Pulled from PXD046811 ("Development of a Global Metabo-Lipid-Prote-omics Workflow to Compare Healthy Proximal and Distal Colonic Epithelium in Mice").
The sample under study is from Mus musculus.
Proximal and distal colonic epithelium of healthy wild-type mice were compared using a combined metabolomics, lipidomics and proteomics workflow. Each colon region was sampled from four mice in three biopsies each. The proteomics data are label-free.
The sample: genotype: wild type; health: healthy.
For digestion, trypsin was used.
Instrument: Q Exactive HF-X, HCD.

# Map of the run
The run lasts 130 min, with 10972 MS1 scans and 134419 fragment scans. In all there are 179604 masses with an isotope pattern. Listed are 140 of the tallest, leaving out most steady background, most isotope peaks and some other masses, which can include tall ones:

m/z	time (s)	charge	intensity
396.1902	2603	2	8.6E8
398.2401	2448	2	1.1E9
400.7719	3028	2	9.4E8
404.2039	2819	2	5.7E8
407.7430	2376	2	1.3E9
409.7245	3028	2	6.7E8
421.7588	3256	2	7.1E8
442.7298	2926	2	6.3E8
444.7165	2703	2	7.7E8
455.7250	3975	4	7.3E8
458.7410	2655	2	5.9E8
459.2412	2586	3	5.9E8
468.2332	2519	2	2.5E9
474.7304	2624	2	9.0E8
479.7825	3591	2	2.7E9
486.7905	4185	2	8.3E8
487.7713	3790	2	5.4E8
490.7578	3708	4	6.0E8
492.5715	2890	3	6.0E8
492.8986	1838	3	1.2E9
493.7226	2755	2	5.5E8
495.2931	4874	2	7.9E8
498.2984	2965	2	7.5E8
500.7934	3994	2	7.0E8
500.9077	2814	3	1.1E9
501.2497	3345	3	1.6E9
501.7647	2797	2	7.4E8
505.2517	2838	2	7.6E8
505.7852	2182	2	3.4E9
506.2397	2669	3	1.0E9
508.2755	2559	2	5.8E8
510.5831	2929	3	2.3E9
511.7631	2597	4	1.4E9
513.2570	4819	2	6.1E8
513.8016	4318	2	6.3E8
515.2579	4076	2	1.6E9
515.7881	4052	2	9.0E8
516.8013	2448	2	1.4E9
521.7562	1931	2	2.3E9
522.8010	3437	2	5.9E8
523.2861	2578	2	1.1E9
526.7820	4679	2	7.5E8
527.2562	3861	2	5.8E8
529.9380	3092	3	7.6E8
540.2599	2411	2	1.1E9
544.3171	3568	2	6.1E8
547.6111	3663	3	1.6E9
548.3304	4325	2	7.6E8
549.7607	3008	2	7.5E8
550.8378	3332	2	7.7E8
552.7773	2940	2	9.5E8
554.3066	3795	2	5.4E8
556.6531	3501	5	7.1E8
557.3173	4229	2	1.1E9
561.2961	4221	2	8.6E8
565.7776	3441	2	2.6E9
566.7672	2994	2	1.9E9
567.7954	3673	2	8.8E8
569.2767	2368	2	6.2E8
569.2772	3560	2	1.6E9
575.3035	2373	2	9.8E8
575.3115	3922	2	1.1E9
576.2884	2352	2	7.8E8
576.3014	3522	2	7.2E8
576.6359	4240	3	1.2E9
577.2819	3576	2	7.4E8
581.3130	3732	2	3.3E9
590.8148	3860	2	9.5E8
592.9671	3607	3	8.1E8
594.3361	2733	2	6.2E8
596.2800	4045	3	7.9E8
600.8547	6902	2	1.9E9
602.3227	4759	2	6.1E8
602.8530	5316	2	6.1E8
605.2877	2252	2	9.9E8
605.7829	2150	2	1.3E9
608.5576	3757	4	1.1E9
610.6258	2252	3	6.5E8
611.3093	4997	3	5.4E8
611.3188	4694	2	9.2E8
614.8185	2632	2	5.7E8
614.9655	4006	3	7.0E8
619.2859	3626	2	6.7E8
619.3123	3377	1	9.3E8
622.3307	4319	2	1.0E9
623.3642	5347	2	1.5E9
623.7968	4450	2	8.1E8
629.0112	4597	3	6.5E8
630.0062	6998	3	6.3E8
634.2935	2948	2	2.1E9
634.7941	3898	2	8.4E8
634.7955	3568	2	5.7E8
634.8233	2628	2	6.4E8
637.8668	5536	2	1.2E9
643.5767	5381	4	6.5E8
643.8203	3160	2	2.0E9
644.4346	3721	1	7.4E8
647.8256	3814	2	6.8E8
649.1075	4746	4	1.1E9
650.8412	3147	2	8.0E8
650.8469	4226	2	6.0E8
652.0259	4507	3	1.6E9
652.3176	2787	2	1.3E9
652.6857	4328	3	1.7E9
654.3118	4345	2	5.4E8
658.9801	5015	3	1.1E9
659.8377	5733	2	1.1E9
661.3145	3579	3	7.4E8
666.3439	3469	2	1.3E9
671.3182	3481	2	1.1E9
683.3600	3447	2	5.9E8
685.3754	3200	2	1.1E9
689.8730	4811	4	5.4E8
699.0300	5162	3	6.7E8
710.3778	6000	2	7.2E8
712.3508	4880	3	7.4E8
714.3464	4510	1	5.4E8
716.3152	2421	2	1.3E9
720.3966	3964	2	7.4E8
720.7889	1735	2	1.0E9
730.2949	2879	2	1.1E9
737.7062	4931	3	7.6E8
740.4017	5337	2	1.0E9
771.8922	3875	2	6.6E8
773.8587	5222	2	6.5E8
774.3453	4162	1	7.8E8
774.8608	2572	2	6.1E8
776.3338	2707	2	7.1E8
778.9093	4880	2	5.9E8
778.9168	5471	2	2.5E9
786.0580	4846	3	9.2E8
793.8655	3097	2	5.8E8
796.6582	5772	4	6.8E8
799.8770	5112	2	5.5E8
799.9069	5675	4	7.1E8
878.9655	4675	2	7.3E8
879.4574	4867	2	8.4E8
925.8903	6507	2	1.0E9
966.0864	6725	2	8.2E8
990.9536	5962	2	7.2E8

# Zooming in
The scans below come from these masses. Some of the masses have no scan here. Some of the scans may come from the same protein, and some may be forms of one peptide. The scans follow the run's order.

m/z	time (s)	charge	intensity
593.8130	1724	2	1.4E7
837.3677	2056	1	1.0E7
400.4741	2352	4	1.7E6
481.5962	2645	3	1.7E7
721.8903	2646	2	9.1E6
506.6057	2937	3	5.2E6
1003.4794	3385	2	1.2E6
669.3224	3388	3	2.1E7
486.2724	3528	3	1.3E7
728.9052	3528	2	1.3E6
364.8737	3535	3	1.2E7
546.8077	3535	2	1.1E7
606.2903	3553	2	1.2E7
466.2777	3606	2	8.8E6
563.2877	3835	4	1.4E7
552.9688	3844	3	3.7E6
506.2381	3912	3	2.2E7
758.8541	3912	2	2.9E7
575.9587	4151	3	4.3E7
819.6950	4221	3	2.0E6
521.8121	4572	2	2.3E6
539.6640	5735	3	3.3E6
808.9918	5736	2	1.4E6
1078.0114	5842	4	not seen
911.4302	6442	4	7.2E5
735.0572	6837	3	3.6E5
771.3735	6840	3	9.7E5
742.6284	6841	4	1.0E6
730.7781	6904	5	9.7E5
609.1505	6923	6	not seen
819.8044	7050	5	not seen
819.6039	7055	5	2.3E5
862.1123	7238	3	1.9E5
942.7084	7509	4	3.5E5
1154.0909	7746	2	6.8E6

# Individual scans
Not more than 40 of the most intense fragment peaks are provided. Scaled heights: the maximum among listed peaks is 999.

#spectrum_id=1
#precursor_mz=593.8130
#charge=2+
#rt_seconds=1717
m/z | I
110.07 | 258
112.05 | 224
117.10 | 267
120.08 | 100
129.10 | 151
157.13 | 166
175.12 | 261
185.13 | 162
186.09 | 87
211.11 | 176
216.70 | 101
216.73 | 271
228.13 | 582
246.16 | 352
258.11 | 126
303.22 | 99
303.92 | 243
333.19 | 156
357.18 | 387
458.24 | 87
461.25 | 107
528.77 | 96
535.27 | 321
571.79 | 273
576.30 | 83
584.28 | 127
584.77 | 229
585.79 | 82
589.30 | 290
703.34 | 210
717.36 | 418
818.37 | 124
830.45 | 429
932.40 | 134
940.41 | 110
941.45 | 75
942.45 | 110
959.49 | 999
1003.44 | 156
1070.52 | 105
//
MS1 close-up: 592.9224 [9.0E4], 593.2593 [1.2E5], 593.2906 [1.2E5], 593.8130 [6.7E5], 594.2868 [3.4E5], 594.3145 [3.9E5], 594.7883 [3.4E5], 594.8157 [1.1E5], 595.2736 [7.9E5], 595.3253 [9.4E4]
Matched peaks: y1 (175.12) | y2 (246.16) | y3 (333.19) | y4 (461.25) | y5 (589.30) | y6 (717.36) | y7 (830.45) | y8 (959.49) | b2 (228.13) | b3 (357.18) | y9-17 (1070.52) | y9-18^2 (535.27) | b2-17 (211.11) | internal-QE (258.11)
Peptide call: VQELQQQSAR
Assignment confidence: very strong, 99%
Protein: Myosin-14 (Myh14, Q6URW6)
Probably co-isolated: ALANDGTSPGER, charge 2, m/z 594.29; its peaks: b2 (185.13) | y4 (458.24) | y7 (703.34) | y8 (818.37) | y10 (1003.44)

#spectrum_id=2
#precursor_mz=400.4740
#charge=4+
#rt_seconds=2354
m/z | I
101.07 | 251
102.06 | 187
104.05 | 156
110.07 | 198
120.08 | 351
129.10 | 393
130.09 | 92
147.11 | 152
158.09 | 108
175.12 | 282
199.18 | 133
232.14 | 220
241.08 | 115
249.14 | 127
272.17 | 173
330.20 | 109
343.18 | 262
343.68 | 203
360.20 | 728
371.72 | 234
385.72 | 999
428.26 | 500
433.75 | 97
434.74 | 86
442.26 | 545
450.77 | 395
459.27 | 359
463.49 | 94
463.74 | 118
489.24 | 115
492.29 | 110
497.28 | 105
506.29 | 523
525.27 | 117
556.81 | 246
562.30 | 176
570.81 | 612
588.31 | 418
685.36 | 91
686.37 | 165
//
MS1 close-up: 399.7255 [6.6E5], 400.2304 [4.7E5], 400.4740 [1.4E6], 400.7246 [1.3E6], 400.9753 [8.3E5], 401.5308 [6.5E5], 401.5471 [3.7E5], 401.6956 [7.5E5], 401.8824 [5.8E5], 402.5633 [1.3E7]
Matched peaks: y1 (175.12) | y2 (232.14) | y3 (360.20) | y4 (459.27) | y5 (588.31) | b6^2 (385.72) | b7^2 (442.26) | b8^2 (506.29) | b9^2 (570.81) | y1-17 (158.09) | y3-17 (343.18) | b7-17^2 (433.75) | b8-18^2 (497.28) | b9-17^2 (562.30) | immonium Q (101.07) | immonium E (102.06)
Peptide call: RRLESQLQEVQGR
Assignment confidence: very strong, 99%
Protein: Myosin-14 (Myh14, Q6URW6)

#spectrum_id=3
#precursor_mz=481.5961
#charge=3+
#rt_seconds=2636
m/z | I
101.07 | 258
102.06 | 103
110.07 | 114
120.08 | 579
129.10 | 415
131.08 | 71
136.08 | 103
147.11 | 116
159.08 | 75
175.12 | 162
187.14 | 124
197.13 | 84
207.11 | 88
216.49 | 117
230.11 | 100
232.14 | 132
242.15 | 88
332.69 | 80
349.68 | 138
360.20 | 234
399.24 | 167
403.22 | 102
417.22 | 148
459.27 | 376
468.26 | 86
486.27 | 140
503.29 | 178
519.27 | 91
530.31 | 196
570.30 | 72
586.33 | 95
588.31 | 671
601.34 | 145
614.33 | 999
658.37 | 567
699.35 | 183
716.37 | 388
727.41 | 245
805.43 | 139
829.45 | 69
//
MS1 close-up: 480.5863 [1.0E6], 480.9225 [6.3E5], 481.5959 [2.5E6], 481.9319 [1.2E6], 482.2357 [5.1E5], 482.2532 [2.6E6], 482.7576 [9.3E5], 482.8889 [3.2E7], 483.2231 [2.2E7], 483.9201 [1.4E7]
Compared with scan 2, the neutral mass is about 156.10 Da lighter. Recurring here: that scan's y1, y2, y3, y4 and y5.
Matched peaks: y1 (175.12) | y2 (232.14) | y3 (360.20) | y4 (459.27) | y5 (588.31) | y6 (716.37) | y7 (829.45) | b3 (399.24) | b4 (486.27) | b5 (614.33) | b6 (727.41) | y5-18 (570.30) | y6-17 (699.35) | y6-18^2 (349.68) | b4-18 (468.26) | a5 (586.33) | internal-QL (242.15) | immonium Q (101.07) | immonium E (102.06)
Peptide call: RLESQLQEVQGR
Assignment confidence: very strong, 99%
Protein: Myosin-14 (Myh14, Q6URW6)

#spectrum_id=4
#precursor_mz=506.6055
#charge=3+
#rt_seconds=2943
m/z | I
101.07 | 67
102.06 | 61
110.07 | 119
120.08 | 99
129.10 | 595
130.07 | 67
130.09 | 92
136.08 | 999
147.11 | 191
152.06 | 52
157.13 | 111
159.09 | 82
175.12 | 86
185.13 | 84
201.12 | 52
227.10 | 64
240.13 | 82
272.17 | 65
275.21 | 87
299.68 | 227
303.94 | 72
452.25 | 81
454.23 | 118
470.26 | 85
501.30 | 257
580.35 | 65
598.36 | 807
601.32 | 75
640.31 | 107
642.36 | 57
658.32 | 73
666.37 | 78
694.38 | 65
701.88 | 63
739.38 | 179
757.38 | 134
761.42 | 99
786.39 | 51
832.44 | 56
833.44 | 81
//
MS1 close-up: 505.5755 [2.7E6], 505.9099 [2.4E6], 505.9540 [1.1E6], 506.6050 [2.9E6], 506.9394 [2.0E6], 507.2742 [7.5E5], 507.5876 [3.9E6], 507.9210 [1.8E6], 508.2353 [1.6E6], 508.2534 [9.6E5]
Matched peaks: y1 (147.11) | y2 (275.21) | y4 (501.30) | y5 (598.36) | y5^2 (299.68) | y6 (761.42) | b5 (658.32) | b6 (757.38) | y1-18 (129.10) | y1-17 (130.09) | y5-18 (580.35) | b4-18 (454.23) | b5-18 (640.31) | b6-18 (739.38) | a1 (102.06) | internal-PE (227.10) | internal-PPEK (452.25) | immonium Y (136.08) | immonium W (159.09)
Peptide call: EDKVWVYPPEKK
Assignment confidence: very strong, 99%
Protein: Hemopexin (Hpx, Q91X72)

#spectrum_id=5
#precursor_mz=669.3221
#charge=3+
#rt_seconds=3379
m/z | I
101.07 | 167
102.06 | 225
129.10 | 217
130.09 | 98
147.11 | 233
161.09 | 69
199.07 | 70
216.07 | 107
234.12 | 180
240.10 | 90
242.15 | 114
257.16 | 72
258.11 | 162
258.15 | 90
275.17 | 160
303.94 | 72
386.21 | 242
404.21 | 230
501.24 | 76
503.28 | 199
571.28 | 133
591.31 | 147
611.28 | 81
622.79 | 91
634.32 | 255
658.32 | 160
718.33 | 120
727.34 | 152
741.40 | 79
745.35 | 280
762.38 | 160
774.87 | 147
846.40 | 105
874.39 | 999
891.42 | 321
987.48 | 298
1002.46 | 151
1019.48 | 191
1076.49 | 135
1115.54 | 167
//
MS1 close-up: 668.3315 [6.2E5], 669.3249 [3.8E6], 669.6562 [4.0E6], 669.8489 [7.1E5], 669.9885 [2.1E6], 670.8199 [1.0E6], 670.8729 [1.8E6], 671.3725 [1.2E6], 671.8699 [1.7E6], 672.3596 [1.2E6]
Matched peaks: y1 (147.11) | y2 (275.17) | y3 (404.21) | y4 (503.28) | y5 (634.32) | y6 (762.38) | y7 (891.42) | y8 (1019.48) | b5 (571.28) | b6 (658.32) | b7 (745.35) | b8 (874.39) | b9 (987.48) | b10 (1115.54) | b11^2 (622.79) | y1-18 (129.10) | y1-17 (130.09) | y2-18 (257.16) | y2-17 (258.15) | y3-18 (386.21) | y8-17 (1002.46) | y8-18^2 (501.24) | b7-18 (727.34) | a8 (846.40) | internal-QE-18 (240.10) | internal-LQ (242.15) | internal-QE (258.11) | immonium Q (101.07) | immonium E (102.06)
Peptide call: RLDGESSELQEQMVEQK
Assignment confidence: very strong, 99%
Protein: Myosin-14 (Myh14, Q6URW6)

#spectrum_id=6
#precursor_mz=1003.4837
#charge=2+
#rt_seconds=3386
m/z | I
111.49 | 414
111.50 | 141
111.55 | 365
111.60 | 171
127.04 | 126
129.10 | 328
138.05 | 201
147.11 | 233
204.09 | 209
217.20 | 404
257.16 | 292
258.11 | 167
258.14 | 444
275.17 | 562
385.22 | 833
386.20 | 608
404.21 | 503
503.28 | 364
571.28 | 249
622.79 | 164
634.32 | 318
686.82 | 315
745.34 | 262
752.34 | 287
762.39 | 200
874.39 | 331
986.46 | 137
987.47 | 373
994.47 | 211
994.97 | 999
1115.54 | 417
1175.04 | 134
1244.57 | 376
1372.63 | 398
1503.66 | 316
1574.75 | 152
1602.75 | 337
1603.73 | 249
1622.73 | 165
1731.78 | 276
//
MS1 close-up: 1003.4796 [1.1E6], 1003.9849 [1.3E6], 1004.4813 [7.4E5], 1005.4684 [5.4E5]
Same neutral mass as scan 5, in a different charge state and at about the same time. Recurring here: scan 5's b10, b11^2, y1, y2, y3, y4, y5 and y6.
Matched peaks: y1 (147.11) | y2 (275.17) | y3 (404.21) | y4 (503.28) | y5 (634.32) | y6 (762.39) | b3 (385.22) | b5 (571.28) | b7 (745.34) | b8 (874.39) | b9 (987.47) | b10 (1115.54) | b11 (1244.57) | b11^2 (622.79) | b12 (1372.63) | b12^2 (686.82) | b13^2 (752.34) | b14 (1602.75) | b15 (1731.78) | y1-18 (129.10) | y2-18 (257.16) | y2-17 (258.14) | y3-18 (386.20) | y14-18 (1603.73) | a14 (1574.75) | parent-18^2 (994.47) | parent-17^2 (994.97) | internal-QE (258.11)
Peptide call: RLDGESSELQEQMVEQK
Assignment confidence: very strong, 99%
Protein: Myosin-14 (Myh14, Q6URW6)

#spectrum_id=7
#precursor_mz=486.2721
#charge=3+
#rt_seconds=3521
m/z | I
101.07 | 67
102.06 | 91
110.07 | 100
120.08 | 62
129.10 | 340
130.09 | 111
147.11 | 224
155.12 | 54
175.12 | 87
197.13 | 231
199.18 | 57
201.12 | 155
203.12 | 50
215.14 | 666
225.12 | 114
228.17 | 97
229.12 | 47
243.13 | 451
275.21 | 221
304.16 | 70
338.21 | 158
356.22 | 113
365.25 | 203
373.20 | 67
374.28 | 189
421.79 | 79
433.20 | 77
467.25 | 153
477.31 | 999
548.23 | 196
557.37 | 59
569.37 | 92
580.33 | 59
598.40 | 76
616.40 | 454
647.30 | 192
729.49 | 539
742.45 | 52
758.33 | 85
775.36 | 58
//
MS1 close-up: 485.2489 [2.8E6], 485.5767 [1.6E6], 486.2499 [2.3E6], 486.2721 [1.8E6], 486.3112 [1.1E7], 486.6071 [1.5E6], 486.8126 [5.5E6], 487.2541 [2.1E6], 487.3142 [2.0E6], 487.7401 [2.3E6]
Matched peaks: y1 (175.12) | y2 (304.16) | y3 (433.20) | y4 (548.23) | y5 (647.30) | y6 (775.36) | b5 (569.37) | y6-17 (758.33) | immonium Q (101.07) | immonium E (102.06)
Peptide call: LKEVVLQVDEER
Assignment confidence: strong, 85%
Protein: Myosin-14 (Myh14, Q6URW6)

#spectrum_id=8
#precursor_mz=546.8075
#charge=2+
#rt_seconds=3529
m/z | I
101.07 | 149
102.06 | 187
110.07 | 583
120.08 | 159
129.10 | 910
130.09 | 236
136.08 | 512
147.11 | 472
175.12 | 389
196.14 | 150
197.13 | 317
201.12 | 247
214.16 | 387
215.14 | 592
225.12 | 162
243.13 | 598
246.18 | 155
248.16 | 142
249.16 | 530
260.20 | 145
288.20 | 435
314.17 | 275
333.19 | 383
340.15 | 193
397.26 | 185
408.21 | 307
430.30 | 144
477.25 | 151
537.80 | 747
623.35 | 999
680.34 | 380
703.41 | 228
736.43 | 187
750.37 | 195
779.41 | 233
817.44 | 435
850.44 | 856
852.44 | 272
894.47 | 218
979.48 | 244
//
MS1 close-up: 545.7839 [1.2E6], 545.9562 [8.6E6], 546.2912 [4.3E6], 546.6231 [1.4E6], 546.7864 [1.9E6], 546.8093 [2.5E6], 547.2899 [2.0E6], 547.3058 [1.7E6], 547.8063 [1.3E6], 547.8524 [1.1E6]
Matched peaks: y1 (147.11) | y2 (260.20) | y3 (397.26) | y5 (623.35) | y6 (736.43) | y1-18 (129.10) | y1-17 (130.09) | b2-17 (225.12) | b3-17 (340.15) | b7-18^2 (408.21) | a1 (101.07) | a2 (214.16) | parent-18^2 (537.80) | internal-LPEH (477.25) | immonium E (102.06) | immonium H (110.07)
Peptide call: QLDLPEHLK
Assignment confidence: very strong, 99%
Protein: Riboflavin kinase (Rfk, Q8CFV9)

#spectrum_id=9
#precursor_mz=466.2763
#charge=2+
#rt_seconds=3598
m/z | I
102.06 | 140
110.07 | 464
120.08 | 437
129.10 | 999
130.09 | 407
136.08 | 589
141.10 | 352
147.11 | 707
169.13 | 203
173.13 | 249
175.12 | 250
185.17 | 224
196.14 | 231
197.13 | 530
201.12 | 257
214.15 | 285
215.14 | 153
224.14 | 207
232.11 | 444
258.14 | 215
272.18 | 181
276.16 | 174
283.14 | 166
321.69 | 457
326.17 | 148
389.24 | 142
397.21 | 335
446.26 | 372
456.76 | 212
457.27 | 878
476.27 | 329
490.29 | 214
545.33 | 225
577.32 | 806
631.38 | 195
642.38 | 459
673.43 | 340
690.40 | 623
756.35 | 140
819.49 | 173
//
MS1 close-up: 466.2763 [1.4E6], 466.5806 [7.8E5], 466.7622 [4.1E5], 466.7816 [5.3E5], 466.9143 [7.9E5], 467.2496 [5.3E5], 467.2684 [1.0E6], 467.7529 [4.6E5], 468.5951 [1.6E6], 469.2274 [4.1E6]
Matched peaks: y1 (147.11) | y2 (276.16) | y3 (389.24) | y4 (490.29) | y5 (577.32) | y6 (690.40) | y1-18 (129.10) | y1-17 (130.09) | y2-18 (258.14) | b2-18 (224.14) | a2 (214.15) | parent-18^2 (457.27) | immonium E (102.06)
Peptide call: QLLSTLEK
Assignment confidence: very strong, 99%
Protein: Myosin-14 (Myh14, Q6URW6)

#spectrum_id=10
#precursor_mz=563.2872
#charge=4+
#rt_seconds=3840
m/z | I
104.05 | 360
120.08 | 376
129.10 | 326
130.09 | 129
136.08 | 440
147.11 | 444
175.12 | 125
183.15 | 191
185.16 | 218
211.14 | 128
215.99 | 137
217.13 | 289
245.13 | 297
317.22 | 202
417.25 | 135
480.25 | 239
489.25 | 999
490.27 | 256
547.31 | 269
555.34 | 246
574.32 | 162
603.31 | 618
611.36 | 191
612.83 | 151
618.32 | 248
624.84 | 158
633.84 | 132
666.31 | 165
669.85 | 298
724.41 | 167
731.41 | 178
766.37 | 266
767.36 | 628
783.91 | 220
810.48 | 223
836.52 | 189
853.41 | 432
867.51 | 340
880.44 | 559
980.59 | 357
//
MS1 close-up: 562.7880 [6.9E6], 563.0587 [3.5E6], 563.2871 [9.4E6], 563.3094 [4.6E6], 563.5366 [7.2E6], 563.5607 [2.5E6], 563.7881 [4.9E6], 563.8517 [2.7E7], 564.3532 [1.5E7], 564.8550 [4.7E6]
Matched peaks: y1 (175.12) | y3 (417.25) | y5 (603.31) | y6 (766.37) | y7 (853.41) | b7 (724.41) | b10^2 (490.27) | b13^2 (633.84) | b12-18^2 (574.32) | b13-18^2 (624.84) | immonium M (104.05) | immonium Y (136.08)
Peptide call: GRKEPGVPASVSTMSYGELER
Assignment confidence: strong, 90%
Protein: Myosin-14 (Myh14, Q6URW6)
Probably co-isolated: RVLQALEGLK, charge 2, m/z 563.85; its peaks: y1 (147.11) | y3 (317.22) | b7 (810.48) | b8 (867.51) | b9 (980.59)

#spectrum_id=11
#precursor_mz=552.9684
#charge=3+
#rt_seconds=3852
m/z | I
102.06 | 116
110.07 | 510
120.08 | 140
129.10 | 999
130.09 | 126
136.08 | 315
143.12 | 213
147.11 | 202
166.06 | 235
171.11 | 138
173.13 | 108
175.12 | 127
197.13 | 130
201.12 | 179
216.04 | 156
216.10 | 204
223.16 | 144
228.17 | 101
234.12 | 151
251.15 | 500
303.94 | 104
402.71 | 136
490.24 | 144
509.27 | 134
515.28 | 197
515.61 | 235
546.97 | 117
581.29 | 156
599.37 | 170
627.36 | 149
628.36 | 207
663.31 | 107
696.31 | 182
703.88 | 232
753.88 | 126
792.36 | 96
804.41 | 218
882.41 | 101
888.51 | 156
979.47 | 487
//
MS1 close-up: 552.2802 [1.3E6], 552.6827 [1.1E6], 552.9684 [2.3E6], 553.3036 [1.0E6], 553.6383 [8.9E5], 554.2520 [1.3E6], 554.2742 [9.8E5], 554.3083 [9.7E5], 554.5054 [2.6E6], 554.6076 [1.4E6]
Matched peaks: y1 (175.12) | y4 (581.29) | y5 (696.31) | y7 (882.41) | y8 (979.47) | y8^2 (490.24) | y12^2 (703.88) | y13^3 (515.28) | b2 (251.15) | a2 (223.16) | parent-18^3 (546.97) | immonium H (110.07) | immonium F (120.08) | y13^3 M+1 (515.61)
Peptide call: LHSLVKPSVDFVC(cam)R
Assignment confidence: strong, 90%
Protein: Glutathione S-transferase LANCL1 (Lancl1, O89112)

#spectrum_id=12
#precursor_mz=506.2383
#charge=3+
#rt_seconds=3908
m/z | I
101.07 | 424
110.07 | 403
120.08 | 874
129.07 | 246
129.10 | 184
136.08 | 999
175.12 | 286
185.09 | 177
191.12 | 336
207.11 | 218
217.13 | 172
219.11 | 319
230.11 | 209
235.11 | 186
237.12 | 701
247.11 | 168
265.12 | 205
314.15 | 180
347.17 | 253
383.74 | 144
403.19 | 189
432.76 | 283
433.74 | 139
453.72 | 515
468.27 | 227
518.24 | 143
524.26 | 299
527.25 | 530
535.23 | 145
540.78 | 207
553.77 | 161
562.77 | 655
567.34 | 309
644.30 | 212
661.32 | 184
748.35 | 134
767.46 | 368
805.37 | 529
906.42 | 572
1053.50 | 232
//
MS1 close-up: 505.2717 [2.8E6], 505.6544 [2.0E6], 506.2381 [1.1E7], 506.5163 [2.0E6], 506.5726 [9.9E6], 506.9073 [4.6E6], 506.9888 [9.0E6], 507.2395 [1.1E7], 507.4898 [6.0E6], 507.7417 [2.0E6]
Matched peaks: y1 (175.12) | y3 (524.26) | y4 (661.32) | y5 (748.35) | y6 (805.37) | y6^2 (403.19) | y7 (906.42) | y7^2 (453.72) | y8 (1053.50) | y8^2 (527.25) | y9^2 (562.77) | y10^2 (644.30) | b2 (129.07) | b3 (230.11) | y8-18^2 (518.24) | y9-18^2 (553.77) | a2 (101.07) | internal-AF-28 (191.12) | internal-YA-28 (207.11) | internal-AF (219.11) | internal-YA (235.11) | internal-TY-28 (237.12) | internal-TY-18 (247.11) | internal-TY (265.12) | immonium H (110.07) | immonium F (120.08) | immonium Y (136.08)
Peptide call: GATYAFTGSHYWR
Assignment confidence: very strong, 99%
Protein: Hemopexin (Hpx, Q91X72)

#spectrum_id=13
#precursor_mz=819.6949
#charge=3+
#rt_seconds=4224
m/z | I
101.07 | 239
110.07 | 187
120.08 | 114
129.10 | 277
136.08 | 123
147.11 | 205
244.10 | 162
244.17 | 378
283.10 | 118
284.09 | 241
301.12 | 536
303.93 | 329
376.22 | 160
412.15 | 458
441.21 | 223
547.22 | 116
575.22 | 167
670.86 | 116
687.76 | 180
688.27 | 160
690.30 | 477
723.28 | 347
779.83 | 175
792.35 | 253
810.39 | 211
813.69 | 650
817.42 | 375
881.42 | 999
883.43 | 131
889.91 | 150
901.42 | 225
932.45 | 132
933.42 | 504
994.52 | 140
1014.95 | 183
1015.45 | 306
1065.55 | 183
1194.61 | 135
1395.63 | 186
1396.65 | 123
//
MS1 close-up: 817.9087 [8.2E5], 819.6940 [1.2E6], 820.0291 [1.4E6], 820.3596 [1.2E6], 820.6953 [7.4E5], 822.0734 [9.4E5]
Matched peaks: y1 (147.11) | y3 (376.22) | y7 (881.42) | y7^2 (441.21) | y8 (994.52) | y9 (1065.55) | y15^2 (889.91) | y16^2 (933.42) | y17^2 (1014.95) | b3 (301.12) | y1-18 (129.10) | y7-64 (817.42) | y16-64^2 (901.42) | b3-18 (283.10) | b3-17 (284.09) | b4-17 (412.15) | b5-17 (575.22) | b12-18^2 (687.76) | b13-18^2 (723.28) | b14-18^2 (779.83) | a1 (101.07) | parent-18^3 (813.69) | internal-DQ (244.10) | immonium H (110.07) | immonium F (120.08) | immonium Y (136.08) | y17^2 M+1 (1015.45)
Peptide call: QGDQYSC(cam)MVGHEALPM(ox)NFTQK
Assignment confidence: very strong, 99%
Protein: Igh protein (Igh-VJ558, Q99KA4)

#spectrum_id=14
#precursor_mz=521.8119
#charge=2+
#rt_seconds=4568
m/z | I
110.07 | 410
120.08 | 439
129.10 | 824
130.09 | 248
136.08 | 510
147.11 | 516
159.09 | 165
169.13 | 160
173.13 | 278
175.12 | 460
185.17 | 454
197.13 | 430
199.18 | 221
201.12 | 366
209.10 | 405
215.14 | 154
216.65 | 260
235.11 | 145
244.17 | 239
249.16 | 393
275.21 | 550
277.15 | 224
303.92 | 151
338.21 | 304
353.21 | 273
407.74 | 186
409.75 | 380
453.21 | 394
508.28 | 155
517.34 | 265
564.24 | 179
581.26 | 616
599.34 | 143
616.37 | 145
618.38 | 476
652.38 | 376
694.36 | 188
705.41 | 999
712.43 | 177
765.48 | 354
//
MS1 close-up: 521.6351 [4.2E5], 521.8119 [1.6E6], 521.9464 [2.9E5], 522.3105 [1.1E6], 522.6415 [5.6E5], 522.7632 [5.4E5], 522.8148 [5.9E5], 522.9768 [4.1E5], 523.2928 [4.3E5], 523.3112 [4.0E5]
Matched peaks: y1 (147.11) | y2 (275.21) | y4 (517.34) | y5 (618.38) | y6 (705.41) | y6^2 (353.21) | y7^2 (409.75) | b3 (338.21) | y1-18 (129.10) | y1-17 (130.09) | b5-18 (508.28) | a2 (197.13)
Peptide call: (pyro)-QLLSTLEKK
Assignment confidence: very strong, 99%
Protein: Myosin-14 (Myh14, Q6URW6)

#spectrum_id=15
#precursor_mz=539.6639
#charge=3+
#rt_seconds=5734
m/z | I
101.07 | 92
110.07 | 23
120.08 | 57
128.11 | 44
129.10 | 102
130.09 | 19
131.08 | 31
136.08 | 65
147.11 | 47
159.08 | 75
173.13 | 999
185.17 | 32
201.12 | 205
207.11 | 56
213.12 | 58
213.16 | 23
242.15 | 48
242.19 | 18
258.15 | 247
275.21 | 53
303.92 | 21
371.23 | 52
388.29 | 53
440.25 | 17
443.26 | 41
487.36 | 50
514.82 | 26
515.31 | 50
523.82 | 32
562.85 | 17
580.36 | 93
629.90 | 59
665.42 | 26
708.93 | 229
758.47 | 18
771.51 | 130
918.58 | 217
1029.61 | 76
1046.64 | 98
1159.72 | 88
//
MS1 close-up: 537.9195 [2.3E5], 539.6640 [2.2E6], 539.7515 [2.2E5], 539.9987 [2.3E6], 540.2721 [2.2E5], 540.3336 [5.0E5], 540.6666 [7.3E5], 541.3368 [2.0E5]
Matched peaks: y1 (147.11) | y2 (275.21) | y3 (388.29) | y4 (487.36) | y7 (771.51) | y8 (918.58) | y9 (1046.64) | y9^2 (523.82) | y10 (1159.72) | y10^2 (580.36) | y11^2 (629.90) | y12^2 (665.42) | y13^2 (708.93) | y14^2 (758.47) | b2 (201.12) | y1-18 (129.10) | y1-17 (130.09) | y9-17 (1029.61) | y9-17^2 (515.31) | b5-18 (440.25) | a2 (173.13) | internal-SA-28 (131.08) | internal-SA (159.08) | internal-VL-28 (185.17) | internal-VL (213.16) | internal-LQ (242.15) | internal-LK (242.19) | internal-VSA (258.15) | internal-SAVL (371.23) | immonium Q (101.07) | immonium F (120.08)
Peptide call: TVSAVLQFGNIVLKK
Assignment confidence: very strong, 99%
Protein: Myosin-14 (Myh14, Q6URW6)

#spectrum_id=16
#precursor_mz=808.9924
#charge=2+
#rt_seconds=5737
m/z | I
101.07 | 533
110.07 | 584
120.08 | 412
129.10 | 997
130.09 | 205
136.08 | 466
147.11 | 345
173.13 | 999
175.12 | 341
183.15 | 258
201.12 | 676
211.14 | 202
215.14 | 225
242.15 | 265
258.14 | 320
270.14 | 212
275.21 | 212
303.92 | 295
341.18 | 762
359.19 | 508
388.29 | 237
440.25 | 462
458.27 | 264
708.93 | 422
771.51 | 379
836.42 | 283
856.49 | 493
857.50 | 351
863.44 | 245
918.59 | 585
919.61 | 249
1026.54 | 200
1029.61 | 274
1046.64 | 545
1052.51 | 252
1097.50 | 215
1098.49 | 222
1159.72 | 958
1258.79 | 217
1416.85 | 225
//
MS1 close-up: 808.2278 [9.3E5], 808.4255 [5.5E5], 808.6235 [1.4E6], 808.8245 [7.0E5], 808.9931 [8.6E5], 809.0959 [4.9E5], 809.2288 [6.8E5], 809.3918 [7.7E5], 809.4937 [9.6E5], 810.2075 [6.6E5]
Same neutral mass as scan 15, in a different charge state and at about the same time. Recurring here: that scan's y1, y2, y3, y7, y8, y9, y10 and y13^2.
Matched peaks: y1 (147.11) | y2 (275.21) | y3 (388.29) | y7 (771.51) | y8 (918.59) | y9 (1046.64) | y10 (1159.72) | y11 (1258.79) | y13 (1416.85) | y13^2 (708.93) | b2 (201.12) | b4 (359.19) | b5 (458.27) | y1-18 (129.10) | y1-17 (130.09) | y9-17 (1029.61) | b3-18 (270.14) | b4-18 (341.18) | b5-18 (440.25) | a2 (173.13) | internal-LQ (242.15) | internal-VSA (258.14) | immonium Q (101.07) | immonium F (120.08)
Peptide call: TVSAVLQFGNIVLKK
Assignment confidence: very strong, 99%
Protein: Myosin-14 (Myh14, Q6URW6)

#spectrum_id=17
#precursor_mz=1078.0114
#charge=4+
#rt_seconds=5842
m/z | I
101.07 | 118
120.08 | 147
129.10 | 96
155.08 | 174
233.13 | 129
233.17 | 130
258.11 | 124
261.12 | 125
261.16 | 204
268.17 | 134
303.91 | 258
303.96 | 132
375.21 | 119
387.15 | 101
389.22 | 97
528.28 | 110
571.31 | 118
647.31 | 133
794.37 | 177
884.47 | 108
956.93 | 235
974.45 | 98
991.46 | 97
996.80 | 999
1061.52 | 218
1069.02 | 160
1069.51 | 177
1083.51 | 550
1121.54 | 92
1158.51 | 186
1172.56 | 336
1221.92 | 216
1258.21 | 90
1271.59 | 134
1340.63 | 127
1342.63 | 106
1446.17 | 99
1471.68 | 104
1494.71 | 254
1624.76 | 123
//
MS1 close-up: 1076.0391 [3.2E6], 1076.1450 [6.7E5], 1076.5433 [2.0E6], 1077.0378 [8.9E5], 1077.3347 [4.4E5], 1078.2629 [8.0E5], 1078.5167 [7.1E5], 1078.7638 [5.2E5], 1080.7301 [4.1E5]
Matched peaks: y6^2 (375.21) | y25^2 (1446.17) | y26^2 (1494.71) | y26^3 (996.80) | y28^2 (1624.76) | y28^3 (1083.51) | y31^3 (1172.56) | b2 (261.16) | b3 (389.22) | b5 (647.31) | b6 (794.37) | b9 (1061.52) | y1-18 (129.10) | a2 (233.17) | internal-PG (155.08) | internal-PY-28 (233.13) | internal-QE (258.11) | internal-PY (261.12) | internal-PGI (268.17) | internal-QEE (387.15) | internal-PGIPY (528.28) | immonium Q (101.07) | immonium F (120.08)
Peptide call: LFQEEFPGIPYPPDAAVEC(cam)HRGEC(cam)QSEGVLFFQGNRK
Assignment confidence: weak, 60%
Protein: Hemopexin (Hpx, Q91X72), if the peptide is right
Probably co-isolated: VTEQLIEAINNGDFEAYTK, charge 2, m/z 1078.03; its peaks: b5 (571.31) | y10 (1158.51) | y11 (1271.59) | y12 (1342.63) | y13 (1471.68)

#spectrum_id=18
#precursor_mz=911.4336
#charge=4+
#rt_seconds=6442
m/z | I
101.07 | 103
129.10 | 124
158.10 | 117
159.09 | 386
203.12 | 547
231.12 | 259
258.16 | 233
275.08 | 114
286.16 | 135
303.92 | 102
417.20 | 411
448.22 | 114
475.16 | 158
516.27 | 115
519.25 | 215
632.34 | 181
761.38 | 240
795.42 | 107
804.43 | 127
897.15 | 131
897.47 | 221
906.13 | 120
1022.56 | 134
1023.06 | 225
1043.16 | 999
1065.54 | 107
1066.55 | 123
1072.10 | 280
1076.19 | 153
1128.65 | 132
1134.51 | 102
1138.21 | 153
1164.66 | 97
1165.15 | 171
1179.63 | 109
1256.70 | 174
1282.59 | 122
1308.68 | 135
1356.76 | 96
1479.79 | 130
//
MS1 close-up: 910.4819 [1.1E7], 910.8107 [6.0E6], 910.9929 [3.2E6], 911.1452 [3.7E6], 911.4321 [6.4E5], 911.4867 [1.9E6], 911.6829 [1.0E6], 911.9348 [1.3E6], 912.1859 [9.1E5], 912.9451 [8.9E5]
Matched peaks: y4 (448.22) | y5 (519.25) | y6 (632.34) | y7 (761.38) | y24^2 (1282.59) | y29^3 (1043.16) | y30^3 (1076.19) | y31^3 (1138.21) | b2 (231.12) | b3 (417.20) | b4 (516.27) | a2 (203.12) | internal-VW-28 (258.16) | internal-VW (286.16) | immonium W (159.09)
Peptide call: MVWVPSELHGFEAAALRDEGEEEAEVELAESGR
Assignment confidence: strong, 90%
Protein: Myosin-14 (Myh14, Q6URW6)

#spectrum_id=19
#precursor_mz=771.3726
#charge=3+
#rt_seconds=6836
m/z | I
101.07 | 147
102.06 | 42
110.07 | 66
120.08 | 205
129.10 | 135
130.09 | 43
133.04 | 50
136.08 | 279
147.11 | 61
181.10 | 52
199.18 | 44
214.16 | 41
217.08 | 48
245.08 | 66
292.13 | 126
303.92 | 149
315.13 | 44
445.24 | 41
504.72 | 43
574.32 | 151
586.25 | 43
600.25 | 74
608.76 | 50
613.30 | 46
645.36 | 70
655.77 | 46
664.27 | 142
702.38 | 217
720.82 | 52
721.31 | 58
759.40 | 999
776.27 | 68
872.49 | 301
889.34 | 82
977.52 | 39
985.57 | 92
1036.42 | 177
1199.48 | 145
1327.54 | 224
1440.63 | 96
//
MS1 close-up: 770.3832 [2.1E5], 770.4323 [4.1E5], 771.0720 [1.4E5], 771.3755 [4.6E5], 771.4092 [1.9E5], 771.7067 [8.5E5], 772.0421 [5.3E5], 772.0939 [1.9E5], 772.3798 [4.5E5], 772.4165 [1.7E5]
Matched peaks: y1 (147.11) | y5 (574.32) | y6 (645.36) | y7 (702.38) | y8 (759.40) | y9 (872.49) | y10 (985.57) | b2 (245.08) | b6 (776.27) | b7 (889.34) | b8 (1036.42) | b9 (1199.48) | b9^2 (600.25) | b10 (1327.54) | b10^2 (664.27) | b11 (1440.63) | b11^2 (720.82) | y1-18 (129.10) | y1-17 (130.09) | b10-17^2 (655.77) | a2 (217.08) | internal-YQ (292.13) | internal-GEQ (315.13) | immonium Q (101.07) | immonium E (102.06) | immonium H (110.07) | immonium F (120.08) | immonium C(cam) (133.04) | immonium Y (136.08)
Peptide call: DEC(cam)SFHIFYQLLGGAGEQLK
Assignment confidence: very strong, 99%
Protein: Myosin-14 (Myh14, Q6URW6)

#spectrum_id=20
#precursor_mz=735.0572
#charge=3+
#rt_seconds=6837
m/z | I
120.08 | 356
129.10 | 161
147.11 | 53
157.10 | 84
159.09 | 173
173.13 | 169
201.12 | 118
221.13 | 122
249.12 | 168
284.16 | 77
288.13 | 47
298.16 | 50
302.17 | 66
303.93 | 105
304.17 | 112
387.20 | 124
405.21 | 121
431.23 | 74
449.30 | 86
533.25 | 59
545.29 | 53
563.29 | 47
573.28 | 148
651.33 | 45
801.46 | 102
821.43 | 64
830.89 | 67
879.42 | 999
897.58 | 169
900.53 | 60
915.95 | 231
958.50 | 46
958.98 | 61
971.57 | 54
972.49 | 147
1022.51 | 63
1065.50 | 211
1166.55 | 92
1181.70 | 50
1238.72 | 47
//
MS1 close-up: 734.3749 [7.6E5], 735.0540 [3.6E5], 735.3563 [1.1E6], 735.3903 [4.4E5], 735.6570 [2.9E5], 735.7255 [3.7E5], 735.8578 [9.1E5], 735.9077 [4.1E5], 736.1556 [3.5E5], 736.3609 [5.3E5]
Matched peaks: y1 (147.11) | y7 (801.46) | y8 (900.53) | y9 (971.57) | y11 (1181.70) | y12 (1238.72) | y16^2 (821.43) | b2 (201.12) | b3 (302.17) | y1-18 (129.10) | b3-18 (284.16) | b4-18 (431.23) | a2 (173.13) | immonium F (120.08)
Peptide call: SITFLC(cam)GDAGPLAVAAVLYHK
Assignment confidence: strong, 90%
Protein: Glutathione S-transferase LANCL1 (Lancl1, O89112)
Probably co-isolated: GVFTWPMNFGWK, charge 2, m/z 735.36; its peaks: b2 (157.10) | b3 (304.17) | b4 (405.21) | y5 (651.33) | y7 (879.42) | y8 (1065.50) | y9 (1166.55)

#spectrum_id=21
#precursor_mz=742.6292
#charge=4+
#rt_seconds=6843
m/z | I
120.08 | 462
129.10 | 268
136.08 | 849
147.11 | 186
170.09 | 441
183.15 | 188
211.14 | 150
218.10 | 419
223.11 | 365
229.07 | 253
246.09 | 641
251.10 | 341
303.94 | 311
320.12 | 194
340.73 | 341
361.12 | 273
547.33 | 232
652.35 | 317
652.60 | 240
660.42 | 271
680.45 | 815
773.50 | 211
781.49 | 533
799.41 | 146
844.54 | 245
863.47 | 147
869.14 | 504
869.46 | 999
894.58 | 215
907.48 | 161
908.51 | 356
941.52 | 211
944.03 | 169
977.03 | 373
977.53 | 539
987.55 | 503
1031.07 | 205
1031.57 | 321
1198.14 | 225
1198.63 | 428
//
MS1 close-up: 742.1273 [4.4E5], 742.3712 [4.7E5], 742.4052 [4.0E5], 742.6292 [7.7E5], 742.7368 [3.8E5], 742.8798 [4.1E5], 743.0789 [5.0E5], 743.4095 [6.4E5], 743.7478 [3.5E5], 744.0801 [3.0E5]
Matched peaks: y1 (147.11) | y16^2 (941.52) | y17^2 (977.03) | y21^2 (1198.14) | y23^3 (869.14) | y24^3 (907.48) | b2 (246.09) | b3 (361.12) | y1-18 (129.10) | b2-17 (229.07) | a2 (218.10) | y23^3 M+1 (869.46) | y17^2 M+1 (977.53)
Peptide call: NMDPLNDNVAALLHQSTDRLTAEIWK via the M+2 peak
Assignment confidence: weak, 55%
Protein: Myosin-14 (Myh14, Q6URW6), if the peptide is right

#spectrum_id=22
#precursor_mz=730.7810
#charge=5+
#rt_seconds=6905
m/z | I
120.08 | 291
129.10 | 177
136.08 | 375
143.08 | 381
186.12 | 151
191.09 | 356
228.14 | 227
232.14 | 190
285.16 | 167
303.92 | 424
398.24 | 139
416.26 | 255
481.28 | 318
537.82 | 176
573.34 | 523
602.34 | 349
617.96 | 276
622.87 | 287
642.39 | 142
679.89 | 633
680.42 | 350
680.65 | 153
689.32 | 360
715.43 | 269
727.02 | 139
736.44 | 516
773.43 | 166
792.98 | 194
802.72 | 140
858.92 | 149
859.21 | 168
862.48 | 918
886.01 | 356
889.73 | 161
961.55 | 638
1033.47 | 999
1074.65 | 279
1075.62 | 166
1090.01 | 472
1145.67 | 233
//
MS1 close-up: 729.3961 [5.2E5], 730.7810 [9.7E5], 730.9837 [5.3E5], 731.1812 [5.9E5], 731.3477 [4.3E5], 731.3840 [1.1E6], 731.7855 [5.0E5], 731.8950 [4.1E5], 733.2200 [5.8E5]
Matched peaks: y5 (642.39) | y7 (862.48) | y8 (961.55) | y8^2 (481.28) | y9 (1074.65) | y9^2 (537.82) | y10 (1145.67) | y10^2 (573.34) | y11^2 (622.87) | y12^2 (679.89) | y13^2 (736.44) | y14^2 (792.98) | y16^2 (886.01) | b14^2 (858.92) | b17^2 (1033.47) | b17^3 (689.32) | b18^2 (1090.01) | b18^3 (727.02) | b20^3 (802.72) | y1-18 (129.10) | a2 (191.09) | internal-LN (228.14) | internal-NVA (285.16) | internal-LNVA (398.24) | immonium F (120.08) | immonium Y (136.08)
Peptide call: SMETHIIHTFKEDFYGEILNVAIVGYLRPEK
Assignment confidence: strong, 90%
Protein: Riboflavin kinase (Rfk, Q8CFV9)

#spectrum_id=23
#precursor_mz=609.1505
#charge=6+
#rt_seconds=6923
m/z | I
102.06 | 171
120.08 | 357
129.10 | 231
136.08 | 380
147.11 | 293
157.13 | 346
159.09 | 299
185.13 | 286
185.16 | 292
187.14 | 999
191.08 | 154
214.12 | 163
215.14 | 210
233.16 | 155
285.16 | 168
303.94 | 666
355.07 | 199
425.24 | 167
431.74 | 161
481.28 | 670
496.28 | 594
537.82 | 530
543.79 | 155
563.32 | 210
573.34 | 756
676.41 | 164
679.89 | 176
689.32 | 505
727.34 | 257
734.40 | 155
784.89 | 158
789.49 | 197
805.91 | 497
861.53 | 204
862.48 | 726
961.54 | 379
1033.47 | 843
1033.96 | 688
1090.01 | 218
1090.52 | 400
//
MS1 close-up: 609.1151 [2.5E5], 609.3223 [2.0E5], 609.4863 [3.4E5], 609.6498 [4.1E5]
Same neutral mass as scan 22, at another charge and at about the same time. Shared peaks include scan 22's b17^3, b18^2, y7, y8, y8^2, y9^2, y10^2 and y12^2.
Matched peaks: y1 (147.11) | y7 (862.48) | y7^2 (431.74) | y8 (961.54) | y8^2 (481.28) | y9^2 (537.82) | y10^2 (573.34) | y12^2 (679.89) | b17^2 (1033.47) | b17^3 (689.32) | b18^2 (1090.01) | y1-18 (129.10) | a2 (191.08) | internal-AI-28 (157.13) | internal-AI (185.13) | internal-NV (214.12) | internal-NVA (285.16) | immonium E (102.06) | immonium F (120.08) | immonium Y (136.08) | b18^2 M+1 (1090.52)
Peptide call: SMETHIIHTFKEDFYGEILNVAIVGYLRPEK
Assignment confidence: strong, 90%
Protein: Riboflavin kinase (Rfk, Q8CFV9)

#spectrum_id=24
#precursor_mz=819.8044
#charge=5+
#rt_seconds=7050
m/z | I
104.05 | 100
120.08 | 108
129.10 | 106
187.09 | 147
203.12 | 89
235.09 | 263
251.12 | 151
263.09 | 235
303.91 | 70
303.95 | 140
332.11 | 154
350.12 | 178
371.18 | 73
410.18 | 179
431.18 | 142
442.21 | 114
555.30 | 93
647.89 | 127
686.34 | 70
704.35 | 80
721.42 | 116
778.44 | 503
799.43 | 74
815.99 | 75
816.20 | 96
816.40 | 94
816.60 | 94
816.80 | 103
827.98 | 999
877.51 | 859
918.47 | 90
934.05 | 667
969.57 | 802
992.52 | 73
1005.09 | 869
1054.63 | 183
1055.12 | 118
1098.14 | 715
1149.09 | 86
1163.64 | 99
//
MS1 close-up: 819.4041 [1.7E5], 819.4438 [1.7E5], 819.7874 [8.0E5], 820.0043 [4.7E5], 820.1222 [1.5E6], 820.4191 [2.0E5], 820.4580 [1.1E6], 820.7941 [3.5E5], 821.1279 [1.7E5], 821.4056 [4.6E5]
Matched peaks: y6^2 (410.18) | parent-18^5 (815.99) | parent-17^5 (816.20) | immonium F (120.08) | parent-17^5 M+1 (816.40) | parent-17^5 M+2 (816.60) | parent-17^5 M+3 (816.80)
Peptide call: QAKDEC(cam)SFHIFYQLLGGAGEQLKADLLLEPC(cam)SHYR via the M+1 peak
Assignment confidence: very weak, 35%
Protein: Myosin-14 (Myh14, Q6URW6), if the peptide is right

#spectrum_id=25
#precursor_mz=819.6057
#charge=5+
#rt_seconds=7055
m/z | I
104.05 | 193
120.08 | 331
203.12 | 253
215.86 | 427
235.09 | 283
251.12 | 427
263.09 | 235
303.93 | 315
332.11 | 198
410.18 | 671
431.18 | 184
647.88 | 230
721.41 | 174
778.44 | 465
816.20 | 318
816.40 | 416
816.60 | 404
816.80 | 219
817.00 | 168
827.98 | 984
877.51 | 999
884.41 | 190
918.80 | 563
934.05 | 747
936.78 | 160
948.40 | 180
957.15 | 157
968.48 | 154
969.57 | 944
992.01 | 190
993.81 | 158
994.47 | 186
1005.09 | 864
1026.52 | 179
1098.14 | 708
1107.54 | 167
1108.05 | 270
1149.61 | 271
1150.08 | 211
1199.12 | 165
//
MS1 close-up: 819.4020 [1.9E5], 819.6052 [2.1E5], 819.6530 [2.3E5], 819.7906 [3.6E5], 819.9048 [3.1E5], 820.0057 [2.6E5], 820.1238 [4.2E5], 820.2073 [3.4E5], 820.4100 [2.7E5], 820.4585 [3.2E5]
Matched peaks: y6^2 (410.18) | y7 (948.40) | y20^2 (1107.54) | b14^2 (884.41) | parent-17^5 (816.20) | immonium F (120.08) | parent-17^5 M+1 (816.40) | parent-17^5 M+2 (816.60) | parent-17^5 M+3 (816.80)
Peptide call: QAKDEC(cam)SFHIFYQLLGGAGEQLKADLLLEPC(cam)SHYR
Assignment confidence: weak, 60%
Protein: Myosin-14 (Myh14, Q6URW6), if the peptide is right

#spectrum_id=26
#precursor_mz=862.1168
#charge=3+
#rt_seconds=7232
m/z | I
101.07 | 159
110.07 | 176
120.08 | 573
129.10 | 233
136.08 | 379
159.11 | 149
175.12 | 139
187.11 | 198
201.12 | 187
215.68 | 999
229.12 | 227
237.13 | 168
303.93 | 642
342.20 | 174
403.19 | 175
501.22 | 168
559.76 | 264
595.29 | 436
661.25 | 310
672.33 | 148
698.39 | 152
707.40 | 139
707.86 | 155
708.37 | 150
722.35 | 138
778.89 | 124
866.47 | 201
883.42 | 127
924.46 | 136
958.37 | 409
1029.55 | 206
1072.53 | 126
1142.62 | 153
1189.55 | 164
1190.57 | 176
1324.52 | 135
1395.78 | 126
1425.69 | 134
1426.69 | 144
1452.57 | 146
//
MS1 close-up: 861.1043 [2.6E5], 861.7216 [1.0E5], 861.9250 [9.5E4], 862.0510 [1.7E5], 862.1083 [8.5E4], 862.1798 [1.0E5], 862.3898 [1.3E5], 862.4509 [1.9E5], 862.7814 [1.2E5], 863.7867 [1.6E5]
Matched peaks: y7 (866.47) | y8 (1029.55) | y9 (1142.62) | y12 (1395.78) | y12^2 (698.39) | y18^2 (1072.53) | b2 (229.12) | b3 (342.20) | b9^2 (559.76) | b10 (1189.55) | b10^2 (595.29) | b12^2 (672.33) | y1-18 (129.10) | a2 (201.12) | immonium Q (101.07) | immonium H (110.07) | immonium Y (136.08)
Peptide call: DLLVHWC(cam)HGAPGVIYMLIQAYK
Assignment confidence: strong, 90%
Protein: Glutathione S-transferase LANCL1 (Lancl1, O89112)

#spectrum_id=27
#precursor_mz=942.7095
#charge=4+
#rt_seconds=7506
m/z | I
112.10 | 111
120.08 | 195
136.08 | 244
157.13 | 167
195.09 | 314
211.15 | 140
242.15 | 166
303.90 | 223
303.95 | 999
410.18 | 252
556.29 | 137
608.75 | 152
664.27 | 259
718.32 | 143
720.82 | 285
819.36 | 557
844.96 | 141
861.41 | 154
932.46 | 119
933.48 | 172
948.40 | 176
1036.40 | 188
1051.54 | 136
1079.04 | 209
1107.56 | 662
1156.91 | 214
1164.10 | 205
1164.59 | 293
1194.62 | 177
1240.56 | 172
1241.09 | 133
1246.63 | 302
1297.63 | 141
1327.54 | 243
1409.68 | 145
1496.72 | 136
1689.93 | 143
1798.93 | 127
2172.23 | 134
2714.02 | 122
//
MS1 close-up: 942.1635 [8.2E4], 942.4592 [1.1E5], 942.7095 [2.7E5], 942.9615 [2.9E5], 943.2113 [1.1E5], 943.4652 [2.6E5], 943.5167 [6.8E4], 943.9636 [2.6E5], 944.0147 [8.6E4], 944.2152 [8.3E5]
Matched peaks: y6 (819.36) | y6^2 (410.18) | y7 (948.40) | y19^2 (1079.04) | y20^2 (1107.56) | y21^2 (1164.10) | b8 (1036.40) | b10 (1327.54) | b10^2 (664.27) | b11^2 (720.82) | b22^2 (1240.56) | internal-QL (242.15) | immonium F (120.08) | immonium Y (136.08)
Peptide call: DEC(cam)SFHIFYQLLGGAGEQLKADLLLEPC(cam)SHYR via the M+1 peak
Assignment confidence: strong, 90%
Protein: Myosin-14 (Myh14, Q6URW6)

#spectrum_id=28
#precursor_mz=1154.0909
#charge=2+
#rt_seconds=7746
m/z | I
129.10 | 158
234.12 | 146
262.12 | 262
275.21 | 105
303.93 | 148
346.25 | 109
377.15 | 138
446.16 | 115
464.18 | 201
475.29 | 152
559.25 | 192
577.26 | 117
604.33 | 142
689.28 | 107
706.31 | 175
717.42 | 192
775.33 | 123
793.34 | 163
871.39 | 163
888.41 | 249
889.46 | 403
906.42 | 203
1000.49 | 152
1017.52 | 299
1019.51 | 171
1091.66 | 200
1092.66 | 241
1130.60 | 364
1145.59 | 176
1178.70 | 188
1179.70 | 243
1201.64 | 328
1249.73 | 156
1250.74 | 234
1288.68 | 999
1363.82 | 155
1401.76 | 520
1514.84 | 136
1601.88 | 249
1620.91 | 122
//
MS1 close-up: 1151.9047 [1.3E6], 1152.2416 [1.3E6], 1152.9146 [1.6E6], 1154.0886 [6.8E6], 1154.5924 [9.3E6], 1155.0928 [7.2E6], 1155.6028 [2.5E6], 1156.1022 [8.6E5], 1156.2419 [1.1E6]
Matched peaks: y2 (275.21) | y3 (346.25) | y4 (475.29) | y5 (604.33) | y6 (717.42) | y8 (889.46) | y9 (1017.52) | y10 (1130.60) | y11 (1201.64) | y12 (1288.68) | y13 (1401.76) | y14 (1514.84) | y15 (1601.88) | b2 (262.12) | b3 (377.15) | b4 (464.18) | b5 (577.26) | b6 (706.31) | b7 (793.34) | b8 (906.42) | b9 (1019.51) | y1-18 (129.10) | y9-17 (1000.49) | b4-18 (446.16) | b5-18 (559.25) | b6-17 (689.28) | b7-18 (775.33) | b8-18 (888.41) | a2 (234.12) | parent-17^2 (1145.59)
Peptide call: NFDSLESLISAIQGDIEEAKK
Assignment confidence: very strong, 99%
Protein: Riboflavin kinase (Rfk, Q8CFV9)

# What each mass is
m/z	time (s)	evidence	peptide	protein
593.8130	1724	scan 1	VQELQQQSAR	Myh14
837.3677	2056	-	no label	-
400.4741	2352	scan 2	RRLESQLQEVQGR	Myh14
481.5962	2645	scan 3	RLESQLQEVQGR	Myh14
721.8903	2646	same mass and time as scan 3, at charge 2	RLESQLQEVQGR	Myh14
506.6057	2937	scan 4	EDKVWVYPPEKK	Hpx
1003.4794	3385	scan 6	RLDGESSELQEQMVEQK	Myh14
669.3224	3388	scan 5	RLDGESSELQEQMVEQK	Myh14
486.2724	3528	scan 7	LKEVVLQVDEER	Myh14
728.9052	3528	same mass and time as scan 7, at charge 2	LKEVVLQVDEER	Myh14
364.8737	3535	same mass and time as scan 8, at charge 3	QLDLPEHLK	Rfk
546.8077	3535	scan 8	QLDLPEHLK	Rfk
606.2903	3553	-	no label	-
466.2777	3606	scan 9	QLLSTLEK	Myh14
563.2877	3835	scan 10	GRKEPGVPASVSTMSYGELER	Myh14
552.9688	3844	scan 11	LHSLVKPSVDFVC(cam)R	Lancl1
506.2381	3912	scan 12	GATYAFTGSHYWR	Hpx
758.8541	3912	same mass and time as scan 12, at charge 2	GATYAFTGSHYWR	Hpx
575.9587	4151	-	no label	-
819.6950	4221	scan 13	QGDQYSC(cam)MVGHEALPM(ox)NFTQK	Igh-VJ558
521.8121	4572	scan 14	(pyro)-QLLSTLEKK	Myh14
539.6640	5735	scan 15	TVSAVLQFGNIVLKK	Myh14
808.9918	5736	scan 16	TVSAVLQFGNIVLKK	Myh14
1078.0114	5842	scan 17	LFQEEFPGIPYPPDAAVEC(cam)HRGEC(cam)QSEGVLFFQGNRK (uncertain)	Hpx, if the peptide is right
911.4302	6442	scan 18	MVWVPSELHGFEAAALRDEGEEEAEVELAESGR	Myh14
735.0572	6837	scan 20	SITFLC(cam)GDAGPLAVAAVLYHK	Lancl1
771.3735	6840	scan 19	DEC(cam)SFHIFYQLLGGAGEQLK	Myh14
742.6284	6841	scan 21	NMDPLNDNVAALLHQSTDRLTAEIWK via the M+2 peak (uncertain)	Myh14, if the peptide is right
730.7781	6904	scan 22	SMETHIIHTFKEDFYGEILNVAIVGYLRPEK	Rfk
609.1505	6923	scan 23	SMETHIIHTFKEDFYGEILNVAIVGYLRPEK	Rfk
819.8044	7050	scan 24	QAKDEC(cam)SFHIFYQLLGGAGEQLKADLLLEPC(cam)SHYR via the M+1 peak (only a guess)	Myh14, if the peptide is right
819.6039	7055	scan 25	QAKDEC(cam)SFHIFYQLLGGAGEQLKADLLLEPC(cam)SHYR (uncertain)	Myh14, if the peptide is right
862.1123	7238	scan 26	DLLVHWC(cam)HGAPGVIYMLIQAYK	Lancl1
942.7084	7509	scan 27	DEC(cam)SFHIFYQLLGGAGEQLKADLLLEPC(cam)SHYR via the M+1 peak	Myh14
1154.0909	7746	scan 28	NFDSLESLISAIQGDIEEAKK	Rfk

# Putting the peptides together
- Scans 1, 2, 3, 5, 6, 7, 9, 10, 14, 15, 16, 18, 19 and 27: 12 peptides of Myosin-14 (Myh14, Q6URW6). These scans cover residues 51-83, 220-240, 301-332, 372-386, 885-894, 1080-1096, 1276-1288, 1462-1470 and 1872-1883 of its 2000 residues. Scans 21, 24 and 25 may belong here too.
- Scans 4 and 12: 2 peptides of Hemopexin (Hpx, Q91X72). These scans cover residues 112-123 and 270-282 of its 460 residues. Scan 17 may belong here too.
- Scans 8, 22, 23 and 28: 3 peptides of Riboflavin kinase (Rfk, Q8CFV9). These scans cover residues 77-137 of its 155 residues.
- Scans 11, 20 and 26: 3 peptides of Glutathione S-transferase LANCL1 (Lancl1, O89112). These scans cover residues 103-123, 240-253 and 270-291 of its 399 residues.